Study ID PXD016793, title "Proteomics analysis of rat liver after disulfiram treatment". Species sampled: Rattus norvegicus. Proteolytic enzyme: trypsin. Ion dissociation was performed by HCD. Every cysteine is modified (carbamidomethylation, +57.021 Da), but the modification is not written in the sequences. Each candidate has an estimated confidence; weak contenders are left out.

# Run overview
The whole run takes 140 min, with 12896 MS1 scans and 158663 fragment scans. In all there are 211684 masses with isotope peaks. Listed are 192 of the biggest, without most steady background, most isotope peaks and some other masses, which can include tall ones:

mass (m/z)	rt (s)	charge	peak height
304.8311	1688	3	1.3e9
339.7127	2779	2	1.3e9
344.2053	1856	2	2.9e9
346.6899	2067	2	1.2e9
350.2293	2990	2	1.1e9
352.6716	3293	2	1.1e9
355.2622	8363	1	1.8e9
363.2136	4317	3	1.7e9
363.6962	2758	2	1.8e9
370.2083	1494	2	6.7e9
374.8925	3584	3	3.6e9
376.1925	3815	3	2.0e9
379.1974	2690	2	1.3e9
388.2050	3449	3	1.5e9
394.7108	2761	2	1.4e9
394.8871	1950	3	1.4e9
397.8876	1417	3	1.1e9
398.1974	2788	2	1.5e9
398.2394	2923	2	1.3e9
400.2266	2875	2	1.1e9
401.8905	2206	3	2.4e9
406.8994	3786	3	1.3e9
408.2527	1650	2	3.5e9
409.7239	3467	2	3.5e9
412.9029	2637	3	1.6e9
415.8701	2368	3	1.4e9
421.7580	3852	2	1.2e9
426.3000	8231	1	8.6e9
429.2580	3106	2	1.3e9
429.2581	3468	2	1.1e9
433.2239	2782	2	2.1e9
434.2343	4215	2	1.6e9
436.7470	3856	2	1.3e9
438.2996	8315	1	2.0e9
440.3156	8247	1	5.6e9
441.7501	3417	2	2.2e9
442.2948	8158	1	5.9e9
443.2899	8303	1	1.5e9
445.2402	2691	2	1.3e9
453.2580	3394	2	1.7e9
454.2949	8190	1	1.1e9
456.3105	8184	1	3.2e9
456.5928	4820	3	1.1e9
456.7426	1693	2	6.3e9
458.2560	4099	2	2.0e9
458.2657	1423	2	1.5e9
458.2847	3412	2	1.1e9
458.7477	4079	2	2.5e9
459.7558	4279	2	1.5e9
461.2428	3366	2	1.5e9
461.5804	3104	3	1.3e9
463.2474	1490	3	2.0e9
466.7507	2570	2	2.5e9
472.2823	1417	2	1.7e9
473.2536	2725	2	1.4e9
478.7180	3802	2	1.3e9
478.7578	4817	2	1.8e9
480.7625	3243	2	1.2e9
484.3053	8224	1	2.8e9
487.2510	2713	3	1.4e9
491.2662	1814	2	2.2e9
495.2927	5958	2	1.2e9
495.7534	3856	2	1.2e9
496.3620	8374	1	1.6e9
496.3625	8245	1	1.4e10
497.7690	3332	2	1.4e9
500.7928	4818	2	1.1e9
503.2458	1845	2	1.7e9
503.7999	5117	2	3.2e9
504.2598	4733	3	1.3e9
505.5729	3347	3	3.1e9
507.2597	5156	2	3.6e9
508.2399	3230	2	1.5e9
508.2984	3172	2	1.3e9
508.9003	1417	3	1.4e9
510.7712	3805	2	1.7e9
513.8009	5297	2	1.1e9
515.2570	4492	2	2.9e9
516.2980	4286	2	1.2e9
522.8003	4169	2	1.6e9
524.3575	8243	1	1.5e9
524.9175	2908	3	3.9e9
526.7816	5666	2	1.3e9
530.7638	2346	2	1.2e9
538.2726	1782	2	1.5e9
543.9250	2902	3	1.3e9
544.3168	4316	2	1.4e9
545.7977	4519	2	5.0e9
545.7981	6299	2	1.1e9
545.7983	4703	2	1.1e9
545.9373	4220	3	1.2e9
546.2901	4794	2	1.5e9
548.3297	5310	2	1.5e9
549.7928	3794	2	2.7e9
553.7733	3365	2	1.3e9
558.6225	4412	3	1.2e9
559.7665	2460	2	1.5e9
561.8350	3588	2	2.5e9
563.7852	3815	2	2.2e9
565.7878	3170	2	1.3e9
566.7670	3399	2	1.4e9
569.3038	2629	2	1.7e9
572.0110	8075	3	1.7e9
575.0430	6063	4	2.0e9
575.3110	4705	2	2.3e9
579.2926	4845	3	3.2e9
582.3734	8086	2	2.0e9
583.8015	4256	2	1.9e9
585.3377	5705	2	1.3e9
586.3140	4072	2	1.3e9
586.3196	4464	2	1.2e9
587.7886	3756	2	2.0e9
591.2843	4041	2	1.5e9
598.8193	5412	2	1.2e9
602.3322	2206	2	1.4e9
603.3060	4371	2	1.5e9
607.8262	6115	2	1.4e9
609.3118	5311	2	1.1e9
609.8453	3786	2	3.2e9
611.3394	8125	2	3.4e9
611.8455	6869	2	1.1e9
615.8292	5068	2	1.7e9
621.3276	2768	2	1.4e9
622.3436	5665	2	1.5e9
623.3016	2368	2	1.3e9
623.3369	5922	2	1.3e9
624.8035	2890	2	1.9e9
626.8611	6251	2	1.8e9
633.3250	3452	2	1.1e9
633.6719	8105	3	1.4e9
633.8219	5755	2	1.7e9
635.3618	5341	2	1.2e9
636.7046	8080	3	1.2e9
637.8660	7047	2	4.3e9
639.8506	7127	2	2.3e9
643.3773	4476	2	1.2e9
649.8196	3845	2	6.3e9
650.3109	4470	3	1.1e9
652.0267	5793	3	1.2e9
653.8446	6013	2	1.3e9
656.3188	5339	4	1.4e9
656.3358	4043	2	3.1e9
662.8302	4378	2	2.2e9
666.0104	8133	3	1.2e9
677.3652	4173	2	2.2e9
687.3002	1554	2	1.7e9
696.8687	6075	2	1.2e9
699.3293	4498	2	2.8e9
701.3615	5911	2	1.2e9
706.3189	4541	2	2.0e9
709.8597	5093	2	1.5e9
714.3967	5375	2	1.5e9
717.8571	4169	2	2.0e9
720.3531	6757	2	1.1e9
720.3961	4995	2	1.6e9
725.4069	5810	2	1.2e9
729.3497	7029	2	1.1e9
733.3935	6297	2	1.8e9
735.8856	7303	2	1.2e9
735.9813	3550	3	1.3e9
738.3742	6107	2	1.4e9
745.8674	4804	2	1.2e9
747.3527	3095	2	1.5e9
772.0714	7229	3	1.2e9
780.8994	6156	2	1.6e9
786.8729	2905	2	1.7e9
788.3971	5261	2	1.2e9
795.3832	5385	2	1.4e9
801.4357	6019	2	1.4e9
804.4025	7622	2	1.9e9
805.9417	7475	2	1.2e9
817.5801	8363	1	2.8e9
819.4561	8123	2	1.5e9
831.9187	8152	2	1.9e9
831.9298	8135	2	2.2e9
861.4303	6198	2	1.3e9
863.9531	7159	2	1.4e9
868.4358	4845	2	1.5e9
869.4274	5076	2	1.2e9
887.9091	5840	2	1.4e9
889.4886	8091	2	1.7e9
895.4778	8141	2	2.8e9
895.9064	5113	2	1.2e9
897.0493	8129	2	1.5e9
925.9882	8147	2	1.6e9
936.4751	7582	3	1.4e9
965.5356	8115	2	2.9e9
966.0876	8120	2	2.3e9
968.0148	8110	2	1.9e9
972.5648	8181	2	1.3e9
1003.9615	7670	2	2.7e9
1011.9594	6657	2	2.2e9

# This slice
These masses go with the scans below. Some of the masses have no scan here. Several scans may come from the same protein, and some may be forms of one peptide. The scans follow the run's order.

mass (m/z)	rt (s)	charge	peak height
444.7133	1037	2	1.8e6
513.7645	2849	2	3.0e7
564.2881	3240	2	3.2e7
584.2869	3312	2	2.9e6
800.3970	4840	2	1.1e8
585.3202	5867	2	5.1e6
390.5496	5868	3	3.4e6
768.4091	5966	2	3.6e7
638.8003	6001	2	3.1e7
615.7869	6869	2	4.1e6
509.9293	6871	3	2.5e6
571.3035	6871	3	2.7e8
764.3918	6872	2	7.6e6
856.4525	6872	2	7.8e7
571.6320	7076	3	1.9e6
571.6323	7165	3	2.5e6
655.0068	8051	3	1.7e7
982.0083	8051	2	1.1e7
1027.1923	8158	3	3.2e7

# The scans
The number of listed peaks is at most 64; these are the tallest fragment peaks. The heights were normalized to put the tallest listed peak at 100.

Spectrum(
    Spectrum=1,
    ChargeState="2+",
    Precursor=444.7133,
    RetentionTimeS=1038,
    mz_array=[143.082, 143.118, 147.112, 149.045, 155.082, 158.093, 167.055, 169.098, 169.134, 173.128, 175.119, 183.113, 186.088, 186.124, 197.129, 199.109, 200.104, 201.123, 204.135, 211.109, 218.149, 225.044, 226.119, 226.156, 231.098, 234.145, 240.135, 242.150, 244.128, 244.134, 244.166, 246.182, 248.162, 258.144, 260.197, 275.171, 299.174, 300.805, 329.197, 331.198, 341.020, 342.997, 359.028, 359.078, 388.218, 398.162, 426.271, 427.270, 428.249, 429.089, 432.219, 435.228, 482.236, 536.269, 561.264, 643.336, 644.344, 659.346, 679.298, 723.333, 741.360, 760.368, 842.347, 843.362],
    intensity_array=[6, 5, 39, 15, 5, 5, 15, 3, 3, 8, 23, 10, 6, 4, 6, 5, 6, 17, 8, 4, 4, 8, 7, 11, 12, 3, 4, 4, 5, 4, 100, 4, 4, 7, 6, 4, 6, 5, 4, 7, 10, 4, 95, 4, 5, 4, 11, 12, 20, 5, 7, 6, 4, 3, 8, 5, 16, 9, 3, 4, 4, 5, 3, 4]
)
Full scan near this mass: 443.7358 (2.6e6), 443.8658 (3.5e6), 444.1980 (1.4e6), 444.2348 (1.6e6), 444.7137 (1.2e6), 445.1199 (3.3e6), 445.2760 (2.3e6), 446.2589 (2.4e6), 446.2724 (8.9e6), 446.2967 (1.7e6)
Best candidate: AGAQEGAER - 0.90
Labelled peaks:
175.119 y1
561.264 y5
432.219 y4
200.104 b3
158.093 y1-NH3
760.368 y7

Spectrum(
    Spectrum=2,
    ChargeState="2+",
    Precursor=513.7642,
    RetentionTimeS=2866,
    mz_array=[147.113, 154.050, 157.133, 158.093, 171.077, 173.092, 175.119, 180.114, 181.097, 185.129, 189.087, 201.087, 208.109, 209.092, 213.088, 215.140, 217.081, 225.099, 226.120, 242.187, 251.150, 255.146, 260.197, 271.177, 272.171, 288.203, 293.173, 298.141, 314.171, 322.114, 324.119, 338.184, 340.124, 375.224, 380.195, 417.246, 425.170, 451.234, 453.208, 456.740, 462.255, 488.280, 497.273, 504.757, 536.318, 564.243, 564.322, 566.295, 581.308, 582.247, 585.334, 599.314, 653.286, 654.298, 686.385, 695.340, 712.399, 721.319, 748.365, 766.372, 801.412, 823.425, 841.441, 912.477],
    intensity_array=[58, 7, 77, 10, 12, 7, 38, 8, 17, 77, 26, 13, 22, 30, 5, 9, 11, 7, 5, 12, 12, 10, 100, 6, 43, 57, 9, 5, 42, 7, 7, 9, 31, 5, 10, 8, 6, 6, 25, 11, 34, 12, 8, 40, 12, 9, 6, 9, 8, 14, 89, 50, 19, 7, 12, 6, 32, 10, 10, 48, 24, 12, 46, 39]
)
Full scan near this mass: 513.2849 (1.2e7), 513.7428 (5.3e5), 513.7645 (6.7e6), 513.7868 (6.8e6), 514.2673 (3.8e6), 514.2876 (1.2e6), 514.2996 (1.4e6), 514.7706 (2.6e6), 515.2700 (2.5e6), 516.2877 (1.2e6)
Best candidate: QPDTPAELR - 0.99
Labelled peaks:
585.334 y5
288.203 y2
504.757 parent-H2O 2+
175.119 y1
209.092 b2-NH3
801.412 y7
208.109 b2-H2O
488.280 y4
686.385 y6
721.319 b7-H2O
158.093 y1-NH3
293.173 y5 2+
417.246 y3
324.119 b3-NH3
425.170 b4-NH3
271.177 y2-NH3
226.120 b2
298.141 PAE internal
Further peaks fit a co-eluting peptide: LAELHSDLK (2+), giving y1 147.113, b2 185.129, y2 260.197, b3 314.171, y3 375.224, y4 462.255, y5 599.314, y6 712.399, b7 766.372, y7 841.441, y8 912.477

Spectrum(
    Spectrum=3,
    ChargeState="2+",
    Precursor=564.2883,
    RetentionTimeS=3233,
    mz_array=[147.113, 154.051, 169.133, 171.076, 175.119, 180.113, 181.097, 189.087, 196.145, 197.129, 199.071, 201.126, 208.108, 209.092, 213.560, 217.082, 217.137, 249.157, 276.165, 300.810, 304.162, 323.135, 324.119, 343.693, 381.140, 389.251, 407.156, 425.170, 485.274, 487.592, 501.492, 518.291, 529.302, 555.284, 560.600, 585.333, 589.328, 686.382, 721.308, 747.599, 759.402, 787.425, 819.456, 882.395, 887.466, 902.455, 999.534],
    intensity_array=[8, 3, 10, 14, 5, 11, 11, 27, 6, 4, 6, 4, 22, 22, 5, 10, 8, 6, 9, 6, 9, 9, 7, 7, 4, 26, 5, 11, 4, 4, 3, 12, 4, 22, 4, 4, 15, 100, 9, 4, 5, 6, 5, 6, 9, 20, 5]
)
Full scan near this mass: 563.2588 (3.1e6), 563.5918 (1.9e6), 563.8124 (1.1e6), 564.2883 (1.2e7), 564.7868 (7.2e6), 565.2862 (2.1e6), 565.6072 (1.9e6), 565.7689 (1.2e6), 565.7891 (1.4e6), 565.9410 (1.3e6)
Against scan 2, the neutral mass is about 101.05 Da heavier. Moved by the same mass: scan 2's y1 to 276.165 (y2 here), y2 to 389.251 (y3 here), y3 to 518.291 (y4 here), y4 to 589.328 (y5 here), y5 to 686.382 (y6 here).
Best candidate: QPDTPAELRT - 0.99
Labelled peaks:
686.382 y6
189.087 DT-CO internal
389.251 y3
209.092 b2-NH3
208.108 b2-H2O
555.284 parent-H2O 2+
902.455 y8
589.328 y5
518.291 y4
217.082 DT internal
721.308 b7-H2O
323.135 b3-H2O
276.165 y2
343.693 y6 2+
324.119 b3-NH3
199.071 DT-H2O internal
787.425 y7

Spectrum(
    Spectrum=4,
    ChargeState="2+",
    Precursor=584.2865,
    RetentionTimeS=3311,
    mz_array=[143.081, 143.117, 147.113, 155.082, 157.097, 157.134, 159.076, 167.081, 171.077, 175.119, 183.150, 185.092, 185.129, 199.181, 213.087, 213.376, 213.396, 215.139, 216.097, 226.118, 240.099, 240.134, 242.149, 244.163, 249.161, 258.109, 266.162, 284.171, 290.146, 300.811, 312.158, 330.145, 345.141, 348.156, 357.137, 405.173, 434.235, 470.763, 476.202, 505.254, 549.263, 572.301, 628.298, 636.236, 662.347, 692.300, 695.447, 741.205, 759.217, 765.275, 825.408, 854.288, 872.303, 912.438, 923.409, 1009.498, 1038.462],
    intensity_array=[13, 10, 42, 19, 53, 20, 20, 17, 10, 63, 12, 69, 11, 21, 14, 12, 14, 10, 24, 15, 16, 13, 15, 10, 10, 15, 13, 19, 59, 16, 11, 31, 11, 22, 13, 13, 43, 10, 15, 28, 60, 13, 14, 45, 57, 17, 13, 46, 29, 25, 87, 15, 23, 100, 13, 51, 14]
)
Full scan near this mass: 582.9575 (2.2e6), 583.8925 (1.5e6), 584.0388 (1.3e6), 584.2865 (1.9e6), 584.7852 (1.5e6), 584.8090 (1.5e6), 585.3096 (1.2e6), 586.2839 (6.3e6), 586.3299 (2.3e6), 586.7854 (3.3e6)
Best candidate: SAPSYLDSATR - 0.99
Labelled peaks:
912.438 y8
825.408 y7
175.119 y1
549.263 y5
662.347 y6
1009.498 y9
434.235 y4
330.145 PSY-H2O internal
505.254 y9 2+
348.156 PSY internal
159.076 b2
Further peaks fit a co-eluting peptide: ECCHGDLLECADDR (3+), giving y2 290.146, y3 405.173, y5 636.236, b6 759.217, b7 872.303

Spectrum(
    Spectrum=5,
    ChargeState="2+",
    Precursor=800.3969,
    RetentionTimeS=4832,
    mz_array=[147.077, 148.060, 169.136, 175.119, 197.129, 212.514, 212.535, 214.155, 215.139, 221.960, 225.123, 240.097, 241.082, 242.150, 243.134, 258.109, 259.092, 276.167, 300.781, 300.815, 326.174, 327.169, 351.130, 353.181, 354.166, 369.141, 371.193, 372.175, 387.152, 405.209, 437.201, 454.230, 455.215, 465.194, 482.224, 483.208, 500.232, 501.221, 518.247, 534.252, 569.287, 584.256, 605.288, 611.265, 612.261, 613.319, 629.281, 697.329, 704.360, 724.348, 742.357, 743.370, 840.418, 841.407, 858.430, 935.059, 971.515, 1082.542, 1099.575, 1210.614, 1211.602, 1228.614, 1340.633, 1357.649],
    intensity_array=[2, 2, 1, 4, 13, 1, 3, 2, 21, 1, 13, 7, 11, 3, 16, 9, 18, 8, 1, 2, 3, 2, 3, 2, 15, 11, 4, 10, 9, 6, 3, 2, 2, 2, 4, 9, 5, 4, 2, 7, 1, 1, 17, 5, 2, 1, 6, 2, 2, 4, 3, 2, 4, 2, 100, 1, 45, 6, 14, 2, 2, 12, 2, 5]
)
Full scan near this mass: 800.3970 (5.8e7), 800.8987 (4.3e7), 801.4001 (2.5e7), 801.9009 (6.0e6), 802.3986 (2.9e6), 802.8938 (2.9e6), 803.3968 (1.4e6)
Best candidate: ELEEQLGPVAEETR - 0.99
Labelled peaks:
858.430 y8
971.515 y9
215.139 a2
259.092 EE internal
605.288 y5
243.134 b2
354.166 b3-H2O
1099.575 y10
225.123 b2-H2O
197.129 PV internal
1228.614 y11
241.082 EE-H2O internal
369.141 EEQ-H2O internal
372.175 b3
387.152 EEQ internal
483.208 b4-H2O
258.109 EQ internal
276.167 y2
534.252 y4
240.097 EQ-H2O internal
405.209 y3
629.281 b5
1082.542 y10-NH3
1357.649 y12
500.232 LEEQ internal
611.265 b5-H2O
175.119 y1
501.221 b4
724.348 b6-H2O
840.418 y8-H2O
371.193 EQL internal
742.357 b6
242.150 QL internal
353.181 EQL-H2O internal
1340.633 y12-NH3
704.360 y6
841.407 y8-NH3
1210.614 y11-H2O
214.155 QL-CO internal
1211.602 y11-NH3

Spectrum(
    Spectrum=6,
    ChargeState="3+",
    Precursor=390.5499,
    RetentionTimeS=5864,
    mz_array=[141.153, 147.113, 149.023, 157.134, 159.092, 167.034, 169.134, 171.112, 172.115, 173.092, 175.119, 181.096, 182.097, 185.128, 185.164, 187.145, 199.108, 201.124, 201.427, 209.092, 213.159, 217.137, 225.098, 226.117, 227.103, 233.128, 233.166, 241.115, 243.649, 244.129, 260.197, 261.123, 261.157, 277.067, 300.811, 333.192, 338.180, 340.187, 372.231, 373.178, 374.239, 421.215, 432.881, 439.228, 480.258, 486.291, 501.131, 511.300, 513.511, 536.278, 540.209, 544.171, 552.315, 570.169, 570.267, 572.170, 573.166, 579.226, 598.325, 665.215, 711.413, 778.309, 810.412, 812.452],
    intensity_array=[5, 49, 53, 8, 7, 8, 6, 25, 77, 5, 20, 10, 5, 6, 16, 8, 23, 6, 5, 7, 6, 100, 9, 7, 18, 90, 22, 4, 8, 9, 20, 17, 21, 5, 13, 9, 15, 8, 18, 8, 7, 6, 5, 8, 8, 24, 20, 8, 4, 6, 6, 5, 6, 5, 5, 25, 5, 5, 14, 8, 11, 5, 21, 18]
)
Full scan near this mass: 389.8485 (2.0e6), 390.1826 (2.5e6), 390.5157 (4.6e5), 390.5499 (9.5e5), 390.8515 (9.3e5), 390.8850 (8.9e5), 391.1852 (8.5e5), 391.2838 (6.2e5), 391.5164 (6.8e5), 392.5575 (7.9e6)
Best candidate: PYPTISHINK - 0.99
Labelled peaks:
233.128 a2
147.113 y1
261.157 y2
812.452 y7
261.123 b2
338.180 ISH internal
598.325 y5
711.413 y6
244.129 y2-NH3
511.300 y4
439.228 TISH internal
374.239 y3
536.278 PTISH internal

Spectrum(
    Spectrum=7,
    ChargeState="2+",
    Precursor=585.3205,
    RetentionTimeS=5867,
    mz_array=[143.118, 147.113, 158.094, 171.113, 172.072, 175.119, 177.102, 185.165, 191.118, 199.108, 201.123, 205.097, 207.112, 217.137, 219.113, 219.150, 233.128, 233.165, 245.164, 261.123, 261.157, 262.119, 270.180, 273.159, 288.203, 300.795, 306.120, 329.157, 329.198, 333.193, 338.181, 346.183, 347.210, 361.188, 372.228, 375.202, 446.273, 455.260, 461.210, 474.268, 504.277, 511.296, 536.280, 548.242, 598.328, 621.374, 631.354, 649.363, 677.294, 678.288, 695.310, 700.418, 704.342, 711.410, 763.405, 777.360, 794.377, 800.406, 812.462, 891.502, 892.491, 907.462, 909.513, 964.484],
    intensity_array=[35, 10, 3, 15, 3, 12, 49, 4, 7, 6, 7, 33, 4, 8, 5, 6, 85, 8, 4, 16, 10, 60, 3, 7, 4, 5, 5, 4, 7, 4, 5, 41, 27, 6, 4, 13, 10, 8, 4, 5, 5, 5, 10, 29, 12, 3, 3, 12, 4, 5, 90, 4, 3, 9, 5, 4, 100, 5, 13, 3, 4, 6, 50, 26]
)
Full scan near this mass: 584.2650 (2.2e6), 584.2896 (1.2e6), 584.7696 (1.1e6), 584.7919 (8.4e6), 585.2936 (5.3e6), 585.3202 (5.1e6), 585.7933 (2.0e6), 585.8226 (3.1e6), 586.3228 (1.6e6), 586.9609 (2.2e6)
The same neutral mass as scan 6, in a different charge state and at about the same time. The peaks in common include scan 6's b2, y1, y2, y4, y5, y6 and y7.
Best candidate: PYPTISHINK - 0.99
Labelled peaks:
233.128 a2
909.513 y8
347.210 y6-H2O 2+
261.123 b2
812.462 y7
598.328 y5
649.363 PTISHI internal
261.157 y2
536.280 PTISH internal
147.113 y1
711.410 y6
455.260 y8 2+
338.181 ISH internal
511.296 y4
892.491 y8-NH3
891.502 y8-H2O

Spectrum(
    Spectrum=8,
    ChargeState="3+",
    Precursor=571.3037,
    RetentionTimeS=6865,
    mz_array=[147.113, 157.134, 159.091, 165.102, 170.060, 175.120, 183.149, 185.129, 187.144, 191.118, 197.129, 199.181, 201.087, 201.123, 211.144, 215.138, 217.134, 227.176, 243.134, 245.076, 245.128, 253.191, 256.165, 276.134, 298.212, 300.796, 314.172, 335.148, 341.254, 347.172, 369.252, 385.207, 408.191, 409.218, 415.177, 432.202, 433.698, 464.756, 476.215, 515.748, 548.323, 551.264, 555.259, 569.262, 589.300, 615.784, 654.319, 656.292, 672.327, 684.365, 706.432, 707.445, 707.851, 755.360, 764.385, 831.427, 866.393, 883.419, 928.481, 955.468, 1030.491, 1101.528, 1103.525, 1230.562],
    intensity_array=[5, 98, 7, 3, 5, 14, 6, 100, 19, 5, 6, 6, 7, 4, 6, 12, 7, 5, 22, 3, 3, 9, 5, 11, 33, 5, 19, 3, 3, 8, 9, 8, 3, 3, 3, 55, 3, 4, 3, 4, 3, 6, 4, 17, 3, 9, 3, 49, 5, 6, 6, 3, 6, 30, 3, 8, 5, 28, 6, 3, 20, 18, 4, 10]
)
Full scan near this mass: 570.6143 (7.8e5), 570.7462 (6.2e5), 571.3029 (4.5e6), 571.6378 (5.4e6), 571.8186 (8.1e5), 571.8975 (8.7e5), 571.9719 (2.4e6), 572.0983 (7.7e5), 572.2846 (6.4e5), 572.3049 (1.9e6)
Best candidate: ALLALEAFQVSHPCR - 0.99
Labelled peaks:
185.129 b2
157.134 a2
432.202 y3
656.292 y5
298.212 b3
755.360 y6
883.419 y7
243.134 LE internal
1030.491 y8
314.172 ALE internal
1101.528 y9
569.262 y4
175.120 y1
215.138 LE-CO internal
276.134 FQ internal
1230.562 y10
615.784 y10 2+
369.252 b4
347.172 AFQ internal
385.207 ALEA internal
201.087 EA internal
707.851 y12 2+
199.181 LL-CO internal
551.264 y9 2+
866.393 y7-NH3
227.176 LL internal
672.327 y11 2+
515.748 y8 2+
335.148 y2
764.385 y13 2+
433.698 y7-NH3 2+
415.177 y3-NH3
341.254 a4
476.215 EAFQ internal

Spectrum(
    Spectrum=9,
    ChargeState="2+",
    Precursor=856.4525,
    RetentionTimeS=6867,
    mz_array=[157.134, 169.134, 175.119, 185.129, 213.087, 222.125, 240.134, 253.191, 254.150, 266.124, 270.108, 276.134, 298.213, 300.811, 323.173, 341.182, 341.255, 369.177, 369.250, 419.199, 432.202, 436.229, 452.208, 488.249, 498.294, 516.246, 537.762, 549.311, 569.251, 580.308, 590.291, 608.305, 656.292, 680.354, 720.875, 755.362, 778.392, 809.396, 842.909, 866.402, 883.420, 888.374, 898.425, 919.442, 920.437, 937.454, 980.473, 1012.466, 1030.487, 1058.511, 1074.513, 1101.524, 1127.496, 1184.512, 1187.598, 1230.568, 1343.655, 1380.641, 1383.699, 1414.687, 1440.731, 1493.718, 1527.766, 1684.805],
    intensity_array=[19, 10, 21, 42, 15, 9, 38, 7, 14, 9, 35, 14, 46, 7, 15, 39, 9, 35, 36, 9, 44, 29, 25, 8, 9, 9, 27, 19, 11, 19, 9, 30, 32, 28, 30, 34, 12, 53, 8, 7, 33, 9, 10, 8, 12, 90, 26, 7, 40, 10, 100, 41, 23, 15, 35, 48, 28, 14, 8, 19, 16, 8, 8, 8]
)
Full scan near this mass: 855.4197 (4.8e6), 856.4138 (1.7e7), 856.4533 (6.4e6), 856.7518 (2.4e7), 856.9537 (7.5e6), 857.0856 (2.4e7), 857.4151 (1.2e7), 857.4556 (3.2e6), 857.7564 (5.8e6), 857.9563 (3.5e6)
The same neutral mass as scan 8, at another charge and at about the same time. Shared peaks include that scan's y1, y3, y5, y6, y7, y8, y9 and y10.
Best candidate: ALLALEAFQVSHPCR - 0.99
Labelled peaks:
1230.568 y10
298.213 b3
432.202 y3
185.129 b2
1101.524 y9
1030.487 y8
369.250 b4
755.362 y6
883.420 y7
656.292 y5
1343.655 y11
175.119 y1
157.134 a2
1414.687 y12
341.255 a4
1527.766 y13

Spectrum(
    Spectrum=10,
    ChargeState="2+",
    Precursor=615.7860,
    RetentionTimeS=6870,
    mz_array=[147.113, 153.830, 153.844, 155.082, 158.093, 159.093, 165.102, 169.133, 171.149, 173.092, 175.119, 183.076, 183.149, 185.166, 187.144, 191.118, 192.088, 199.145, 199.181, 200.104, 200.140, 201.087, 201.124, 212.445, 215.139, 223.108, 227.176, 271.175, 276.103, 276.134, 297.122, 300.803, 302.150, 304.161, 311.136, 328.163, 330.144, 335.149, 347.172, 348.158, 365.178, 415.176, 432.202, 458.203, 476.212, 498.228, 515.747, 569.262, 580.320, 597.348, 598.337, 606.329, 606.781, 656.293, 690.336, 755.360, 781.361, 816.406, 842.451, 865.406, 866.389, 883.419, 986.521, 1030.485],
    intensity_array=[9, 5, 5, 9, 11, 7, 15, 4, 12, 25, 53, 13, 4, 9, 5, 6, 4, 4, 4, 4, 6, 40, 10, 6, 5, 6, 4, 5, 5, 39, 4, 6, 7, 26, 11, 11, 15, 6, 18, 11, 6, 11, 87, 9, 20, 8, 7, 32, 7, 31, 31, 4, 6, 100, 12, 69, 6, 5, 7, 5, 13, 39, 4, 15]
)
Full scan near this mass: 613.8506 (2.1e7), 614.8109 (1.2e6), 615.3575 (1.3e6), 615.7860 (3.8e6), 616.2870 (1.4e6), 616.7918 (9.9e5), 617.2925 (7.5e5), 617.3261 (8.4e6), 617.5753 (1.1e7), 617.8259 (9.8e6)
Against scan 8, this peptide measures about 481.33 Da lighter. The two peak together, so the shorter may have broken off the longer in the ion source. Shared peaks include that scan's y2, y3, y4, y5, y6, y7, y8 and y8 2+.
Best candidate: EAFQVSHPCR - 0.99
Labelled peaks:
656.293 y5
432.202 y3
755.360 y6
175.119 y1
201.087 b2
883.419 y7
276.134 FQ internal
569.262 y4
173.092 a2
476.212 b4
347.172 AFQ internal
330.144 b3-H2O
1030.485 y8
183.076 b2-H2O
866.389 y7-NH3
348.158 b3
415.176 y3-NH3
158.093 y1-NH3
458.203 b4-H2O
515.747 y8 2+
781.361 b7-H2O
335.149 y2
606.781 parent-H2O 2+
865.406 y7-H2O

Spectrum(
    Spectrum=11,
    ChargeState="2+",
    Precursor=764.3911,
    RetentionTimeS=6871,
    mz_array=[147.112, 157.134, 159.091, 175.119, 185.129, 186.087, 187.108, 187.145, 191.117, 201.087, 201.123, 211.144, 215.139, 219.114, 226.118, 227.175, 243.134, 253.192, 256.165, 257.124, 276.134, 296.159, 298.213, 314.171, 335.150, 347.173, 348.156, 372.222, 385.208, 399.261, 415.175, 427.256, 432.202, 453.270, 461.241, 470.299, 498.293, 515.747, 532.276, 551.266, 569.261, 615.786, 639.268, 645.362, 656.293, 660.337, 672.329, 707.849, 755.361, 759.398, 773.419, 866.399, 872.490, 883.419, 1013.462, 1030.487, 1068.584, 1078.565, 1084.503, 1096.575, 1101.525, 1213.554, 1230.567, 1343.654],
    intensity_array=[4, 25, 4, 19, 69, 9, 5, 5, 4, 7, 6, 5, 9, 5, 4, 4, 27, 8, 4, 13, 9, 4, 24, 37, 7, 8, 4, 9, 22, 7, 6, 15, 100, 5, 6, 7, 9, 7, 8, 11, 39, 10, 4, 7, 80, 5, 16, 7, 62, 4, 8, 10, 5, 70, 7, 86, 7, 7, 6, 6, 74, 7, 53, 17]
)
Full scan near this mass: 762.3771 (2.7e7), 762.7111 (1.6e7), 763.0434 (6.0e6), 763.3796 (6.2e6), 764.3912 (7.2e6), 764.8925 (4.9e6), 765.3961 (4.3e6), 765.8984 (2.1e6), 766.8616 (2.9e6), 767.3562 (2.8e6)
Against scan 8, the neutral mass is about 184.12 Da lighter. The two peak together, so the shorter may have broken off the longer in the ion source. The peaks in common include scan 8's y8, y8 2+, y9, y9 2+, y10, y10 2+, y11 2+ and y12 2+. Moved by the same mass: that scan's b4 to 185.129 (b2 here).
Best candidate: LALEAFQVSHPCR - 0.99
Labelled peaks:
432.202 y3
1030.487 y8
656.293 y5
1101.525 y9
883.419 y7
185.129 b2
755.361 y6
1230.567 y10
569.261 y4
314.171 ALE internal
243.134 LE internal
157.134 a2
298.213 b3
385.208 ALEA internal
175.119 y1
1343.654 y11
672.329 y11 2+
427.256 b4
551.266 y9 2+
615.786 y10 2+
866.399 y7-NH3
215.139 LE-CO internal
498.293 b5
276.134 FQ internal
347.173 AFQ internal
773.419 b7
645.362 b6
1078.565 b10-H2O
1068.584 a10
1013.462 y8-NH3
399.261 a4
707.849 y12 2+
335.150 y2
470.299 a5
201.087 EA internal
515.747 y8 2+
415.175 y3-NH3
1084.503 y9-NH3
461.241 LEAF internal
1096.575 b10
219.114 AF internal
872.490 b8
187.108 VS internal
348.156 EAF internal
296.159 ALE-H2O internal
639.268 y5-NH3
191.117 AF-CO internal

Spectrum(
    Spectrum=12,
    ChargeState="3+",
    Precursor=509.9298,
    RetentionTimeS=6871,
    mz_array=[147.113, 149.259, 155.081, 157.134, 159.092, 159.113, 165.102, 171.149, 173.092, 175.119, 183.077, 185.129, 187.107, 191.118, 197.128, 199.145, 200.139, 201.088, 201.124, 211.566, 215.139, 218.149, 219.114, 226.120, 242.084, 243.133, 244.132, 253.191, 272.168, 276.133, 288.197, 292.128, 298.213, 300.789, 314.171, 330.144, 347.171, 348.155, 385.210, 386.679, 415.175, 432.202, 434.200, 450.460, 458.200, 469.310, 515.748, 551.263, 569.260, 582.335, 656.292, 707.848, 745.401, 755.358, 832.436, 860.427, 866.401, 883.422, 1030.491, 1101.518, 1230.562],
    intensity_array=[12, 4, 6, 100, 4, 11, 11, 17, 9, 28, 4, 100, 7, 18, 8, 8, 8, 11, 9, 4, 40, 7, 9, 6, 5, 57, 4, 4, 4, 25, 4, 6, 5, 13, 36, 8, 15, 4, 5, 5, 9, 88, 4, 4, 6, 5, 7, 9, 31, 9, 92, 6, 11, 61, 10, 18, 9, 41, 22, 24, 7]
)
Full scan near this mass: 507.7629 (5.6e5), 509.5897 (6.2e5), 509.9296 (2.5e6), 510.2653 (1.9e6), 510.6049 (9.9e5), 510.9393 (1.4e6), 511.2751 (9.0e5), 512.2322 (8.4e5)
Same neutral mass as scan 11, at another charge and at about the same time. The peaks in common include scan 11's y6, y7, y8, y8 2+, y9, y9 2+, y10 and y12 2+.
Best candidate: LALEAFQVSHPCR - 0.99
Labelled peaks:
185.129 b2
157.134 a2
656.292 y5
432.202 y3
755.358 y6
243.133 LE internal
883.422 y7
215.139 LE-CO internal
314.171 ALE internal
569.260 y4
175.119 y1
276.133 FQ internal
1101.518 y9
1030.491 y8
191.118 AF-CO internal
347.171 AFQ internal
159.113 VS-CO internal
201.088 EA internal
551.263 y9 2+
415.175 y3-NH3
219.114 AF internal
173.092 EA-CO internal
866.401 y7-NH3
330.144 EAF-H2O internal
187.107 VS internal
515.748 y8 2+
1230.562 y10
707.848 y12 2+
298.213 b3
385.210 ALEA internal
348.155 EAF internal
183.077 EA-H2O internal

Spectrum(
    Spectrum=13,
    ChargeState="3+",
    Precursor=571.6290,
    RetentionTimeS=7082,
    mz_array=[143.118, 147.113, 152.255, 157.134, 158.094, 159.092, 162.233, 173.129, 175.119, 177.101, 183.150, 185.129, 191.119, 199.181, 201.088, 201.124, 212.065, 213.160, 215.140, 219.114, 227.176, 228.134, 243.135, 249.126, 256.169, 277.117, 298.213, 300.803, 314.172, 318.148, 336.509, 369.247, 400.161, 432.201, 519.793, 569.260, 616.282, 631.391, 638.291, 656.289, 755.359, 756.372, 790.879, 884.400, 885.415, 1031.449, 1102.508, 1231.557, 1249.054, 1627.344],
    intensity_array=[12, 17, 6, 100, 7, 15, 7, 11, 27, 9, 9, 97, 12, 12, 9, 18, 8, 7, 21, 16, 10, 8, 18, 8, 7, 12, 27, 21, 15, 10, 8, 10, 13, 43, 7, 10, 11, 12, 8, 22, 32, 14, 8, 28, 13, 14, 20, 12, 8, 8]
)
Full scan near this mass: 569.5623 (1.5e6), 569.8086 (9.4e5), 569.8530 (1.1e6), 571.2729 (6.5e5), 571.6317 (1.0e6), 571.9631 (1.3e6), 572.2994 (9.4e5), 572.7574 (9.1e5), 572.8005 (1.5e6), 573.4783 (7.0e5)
Compared with scan 9, the neutral mass is about 0.97 Da heavier. The peaks in common include scan 9's b2, b3, b4, y1, y3, y5 and y6. Moved by the same mass: scan 9's y7 to 884.400, y9 to 1102.508, y10 to 1231.557.
Best candidate: ALLALEAFQ[Deamidated]VSHPCR - 0.99
Labelled peaks:
157.134 a2
185.129 b2
432.201 y3
755.359 y6
884.400 y7
298.213 b3
175.119 y1
656.289 y5
215.140 LE-CO internal
1102.508 y9
243.135 LE internal
219.114 AF internal
314.172 ALE internal
756.372 y13-NH3 2+
277.117 FQ[Deamidated] internal
199.181 LL-CO internal
191.119 AF-CO internal
1231.557 y10
616.282 y10 2+
369.247 b4
227.176 LL internal
569.260 y4
201.088 EA internal
638.291 y5-H2O
158.094 y1-NH3

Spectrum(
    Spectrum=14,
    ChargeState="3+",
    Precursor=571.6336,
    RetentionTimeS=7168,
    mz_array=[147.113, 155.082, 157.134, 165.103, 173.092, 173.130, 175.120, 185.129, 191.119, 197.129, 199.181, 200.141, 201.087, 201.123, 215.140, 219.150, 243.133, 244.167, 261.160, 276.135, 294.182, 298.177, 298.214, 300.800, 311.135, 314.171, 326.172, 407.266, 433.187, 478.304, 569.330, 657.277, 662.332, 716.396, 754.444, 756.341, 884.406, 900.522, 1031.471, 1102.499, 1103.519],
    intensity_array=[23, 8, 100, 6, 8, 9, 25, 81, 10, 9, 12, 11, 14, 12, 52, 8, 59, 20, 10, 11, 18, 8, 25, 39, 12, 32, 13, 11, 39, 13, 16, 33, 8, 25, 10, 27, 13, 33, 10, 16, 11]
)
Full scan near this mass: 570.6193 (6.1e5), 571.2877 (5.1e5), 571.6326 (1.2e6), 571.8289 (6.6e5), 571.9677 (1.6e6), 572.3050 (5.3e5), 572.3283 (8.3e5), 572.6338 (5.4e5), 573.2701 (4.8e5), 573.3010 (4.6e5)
The same precursor as scan 13. A modification may sit on another residue here, which would move the fragments between the two sites. Recurring here: scan 13's b2, b3, y7 and y9.
Best candidate: ALLALEAFQVSHPCR[Deamidated] - 0.55
Labelled peaks:
157.134 a2
185.129 b2
433.187 y3
657.277 y5
314.171 ALE internal
756.341 y6
298.214 b3
1102.499 y9
884.406 y7
1031.471 y8

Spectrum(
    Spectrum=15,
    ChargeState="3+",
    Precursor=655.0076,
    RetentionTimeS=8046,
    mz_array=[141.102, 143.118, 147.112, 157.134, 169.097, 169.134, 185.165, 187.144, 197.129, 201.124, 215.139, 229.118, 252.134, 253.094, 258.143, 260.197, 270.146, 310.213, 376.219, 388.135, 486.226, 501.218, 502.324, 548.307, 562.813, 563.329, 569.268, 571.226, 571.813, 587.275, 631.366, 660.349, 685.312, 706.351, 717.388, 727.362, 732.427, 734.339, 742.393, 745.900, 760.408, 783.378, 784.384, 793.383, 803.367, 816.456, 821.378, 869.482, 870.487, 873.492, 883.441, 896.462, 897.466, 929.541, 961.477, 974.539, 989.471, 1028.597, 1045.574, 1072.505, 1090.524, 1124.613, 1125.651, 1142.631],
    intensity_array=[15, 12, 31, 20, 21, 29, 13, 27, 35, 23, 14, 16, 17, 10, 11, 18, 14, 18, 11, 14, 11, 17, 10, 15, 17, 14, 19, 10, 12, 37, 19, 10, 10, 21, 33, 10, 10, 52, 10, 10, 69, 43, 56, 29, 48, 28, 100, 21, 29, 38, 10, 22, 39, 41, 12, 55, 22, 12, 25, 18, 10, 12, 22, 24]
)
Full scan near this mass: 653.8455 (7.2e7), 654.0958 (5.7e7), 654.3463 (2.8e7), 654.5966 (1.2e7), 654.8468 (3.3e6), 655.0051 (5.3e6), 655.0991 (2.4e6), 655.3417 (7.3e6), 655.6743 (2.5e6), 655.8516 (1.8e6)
Best candidate: DRDVTFSPATIEEELIK - 0.99
Labelled peaks:
821.378 b7
760.408 y6
974.539 y8
734.339 b6
803.367 b7-H2O
873.492 y7
587.275 b5
197.129 TI-H2O internal
147.112 y1
793.383 a7
187.144 y3 2+
1045.574 y9
1142.631 y10
201.124 VT internal
989.471 b9
706.351 a6
169.097 PA internal
631.366 y5
569.268 b5-H2O
1072.505 b10-H2O
260.197 y2
252.134 PAT-H2O internal
562.813 y10-H2O 2+
501.218 IEEE internal
141.102 PA-CO internal
388.135 EEE internal
215.139 TI internal
270.146 PAT internal
961.477 a9
571.813 y10 2+
1124.613 y10-H2O
486.226 b4
1090.524 b10
742.393 y6-H2O
502.324 y4
Further peaks fit a co-eluting peptide: VIHDNFGIVEGLM[Oxidation]TTVHAITATQK (4+), giving y3 376.219, y5 548.307, y7 732.427, b7 783.378, y8 869.482, b8 896.462

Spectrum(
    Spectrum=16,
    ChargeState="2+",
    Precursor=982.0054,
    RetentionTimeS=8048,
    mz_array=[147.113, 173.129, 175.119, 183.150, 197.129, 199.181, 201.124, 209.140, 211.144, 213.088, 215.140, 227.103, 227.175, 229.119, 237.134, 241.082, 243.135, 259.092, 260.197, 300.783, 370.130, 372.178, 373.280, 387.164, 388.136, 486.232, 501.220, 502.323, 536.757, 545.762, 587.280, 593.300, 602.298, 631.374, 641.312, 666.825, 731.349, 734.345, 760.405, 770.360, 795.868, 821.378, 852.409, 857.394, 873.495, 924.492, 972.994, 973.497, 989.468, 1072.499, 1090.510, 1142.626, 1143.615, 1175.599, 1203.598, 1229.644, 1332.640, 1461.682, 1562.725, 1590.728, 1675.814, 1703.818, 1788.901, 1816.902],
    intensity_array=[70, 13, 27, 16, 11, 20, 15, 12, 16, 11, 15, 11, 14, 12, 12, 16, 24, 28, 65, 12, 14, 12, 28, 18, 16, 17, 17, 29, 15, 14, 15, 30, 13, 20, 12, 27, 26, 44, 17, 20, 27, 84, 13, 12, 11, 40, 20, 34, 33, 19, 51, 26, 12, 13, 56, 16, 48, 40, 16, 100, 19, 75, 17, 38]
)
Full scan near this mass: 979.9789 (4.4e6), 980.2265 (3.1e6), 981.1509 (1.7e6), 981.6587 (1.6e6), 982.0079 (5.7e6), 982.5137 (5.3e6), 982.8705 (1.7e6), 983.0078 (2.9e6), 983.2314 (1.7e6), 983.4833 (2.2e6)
The same neutral mass as scan 15, in a different charge state and at about the same time. Shared peaks include scan 15's b10, y1, y2, y4, y5, y6, y7 and y10.
Best candidate: DRDVTFSPATIEEELIK - 0.99
Labelled peaks:
1590.728 b14
821.378 b7
1703.818 b15
147.113 y1
260.197 y2
1203.598 b11
1090.510 b10
1332.640 b12
734.345 b6
1461.682 b13
924.492 y16 2+
1816.902 b16
973.497 parent-NH3 2+
989.468 b9
593.300 b11-H2O 2+
502.323 y4
259.092 EE internal
373.280 y3
666.825 b12 2+
795.868 b14 2+
731.349 b13 2+
1142.626 y10
243.135 IE internal
199.181 LI-CO internal
972.994 parent-H2O 2+
631.374 y5
1675.814 a15
1072.499 b10-H2O
387.164 b3
501.220 IEEE internal
1788.901 a16
760.405 y6
486.232 b4
1562.725 a14
388.136 EEE internal
241.082 EE-H2O internal
215.140 TI internal
587.280 b5
201.124 VT internal
536.757 b10-H2O 2+
370.130 b3-NH3
227.175 LI internal
545.762 b10 2+
173.129 VT-CO internal
1175.599 a11
602.298 b11 2+
852.409 b15 2+
641.312 PATIEE internal
372.178 IEE internal
197.129 TI-H2O internal
873.495 y7

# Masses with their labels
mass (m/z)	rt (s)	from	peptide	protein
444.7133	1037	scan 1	AGAQEGAER	Apoe
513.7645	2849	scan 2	QPDTPAELR	Gstz1
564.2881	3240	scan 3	QPDTPAELRT	Gstz1
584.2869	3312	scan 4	SAPSYLDSATR	Ppp6r1
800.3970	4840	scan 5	ELEEQLGPVAEETR	Apoe
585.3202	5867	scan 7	PYPTISHINK	Gstz1
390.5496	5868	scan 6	PYPTISHINK	Gstz1
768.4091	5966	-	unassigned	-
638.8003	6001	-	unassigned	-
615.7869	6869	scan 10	EAFQVSHPCR	Gstz1
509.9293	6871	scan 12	LALEAFQVSHPCR	Gstz1
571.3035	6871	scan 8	ALLALEAFQVSHPCR	Gstz1
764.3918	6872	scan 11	LALEAFQVSHPCR	Gstz1
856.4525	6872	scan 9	ALLALEAFQVSHPCR	Gstz1
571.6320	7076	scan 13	ALLALEAFQ[Deamidated]VSHPCR	Gstz1
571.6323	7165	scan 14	ALLALEAFQVSHPCR[Deamidated] (uncertain)	Gstz1, if the peptide is right
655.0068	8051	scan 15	DRDVTFSPATIEEELIK	Manf
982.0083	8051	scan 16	DRDVTFSPATIEEELIK	Manf
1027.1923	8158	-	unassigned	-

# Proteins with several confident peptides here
- Scans 1 and 5: 2 peptides of Apolipoprotein E (Apoe, P02650). These scans cover residues 87-100 and 174-182 of its 312 residues.
- Scans 2, 3, 6, 7, 8, 9, 10, 11, 12 and 13: 6 peptides of Maleylacetoacetate isomerase (Gstz1, P57113). These scans cover residues 182-216 of its 216 residues. Scan 14 may belong here too.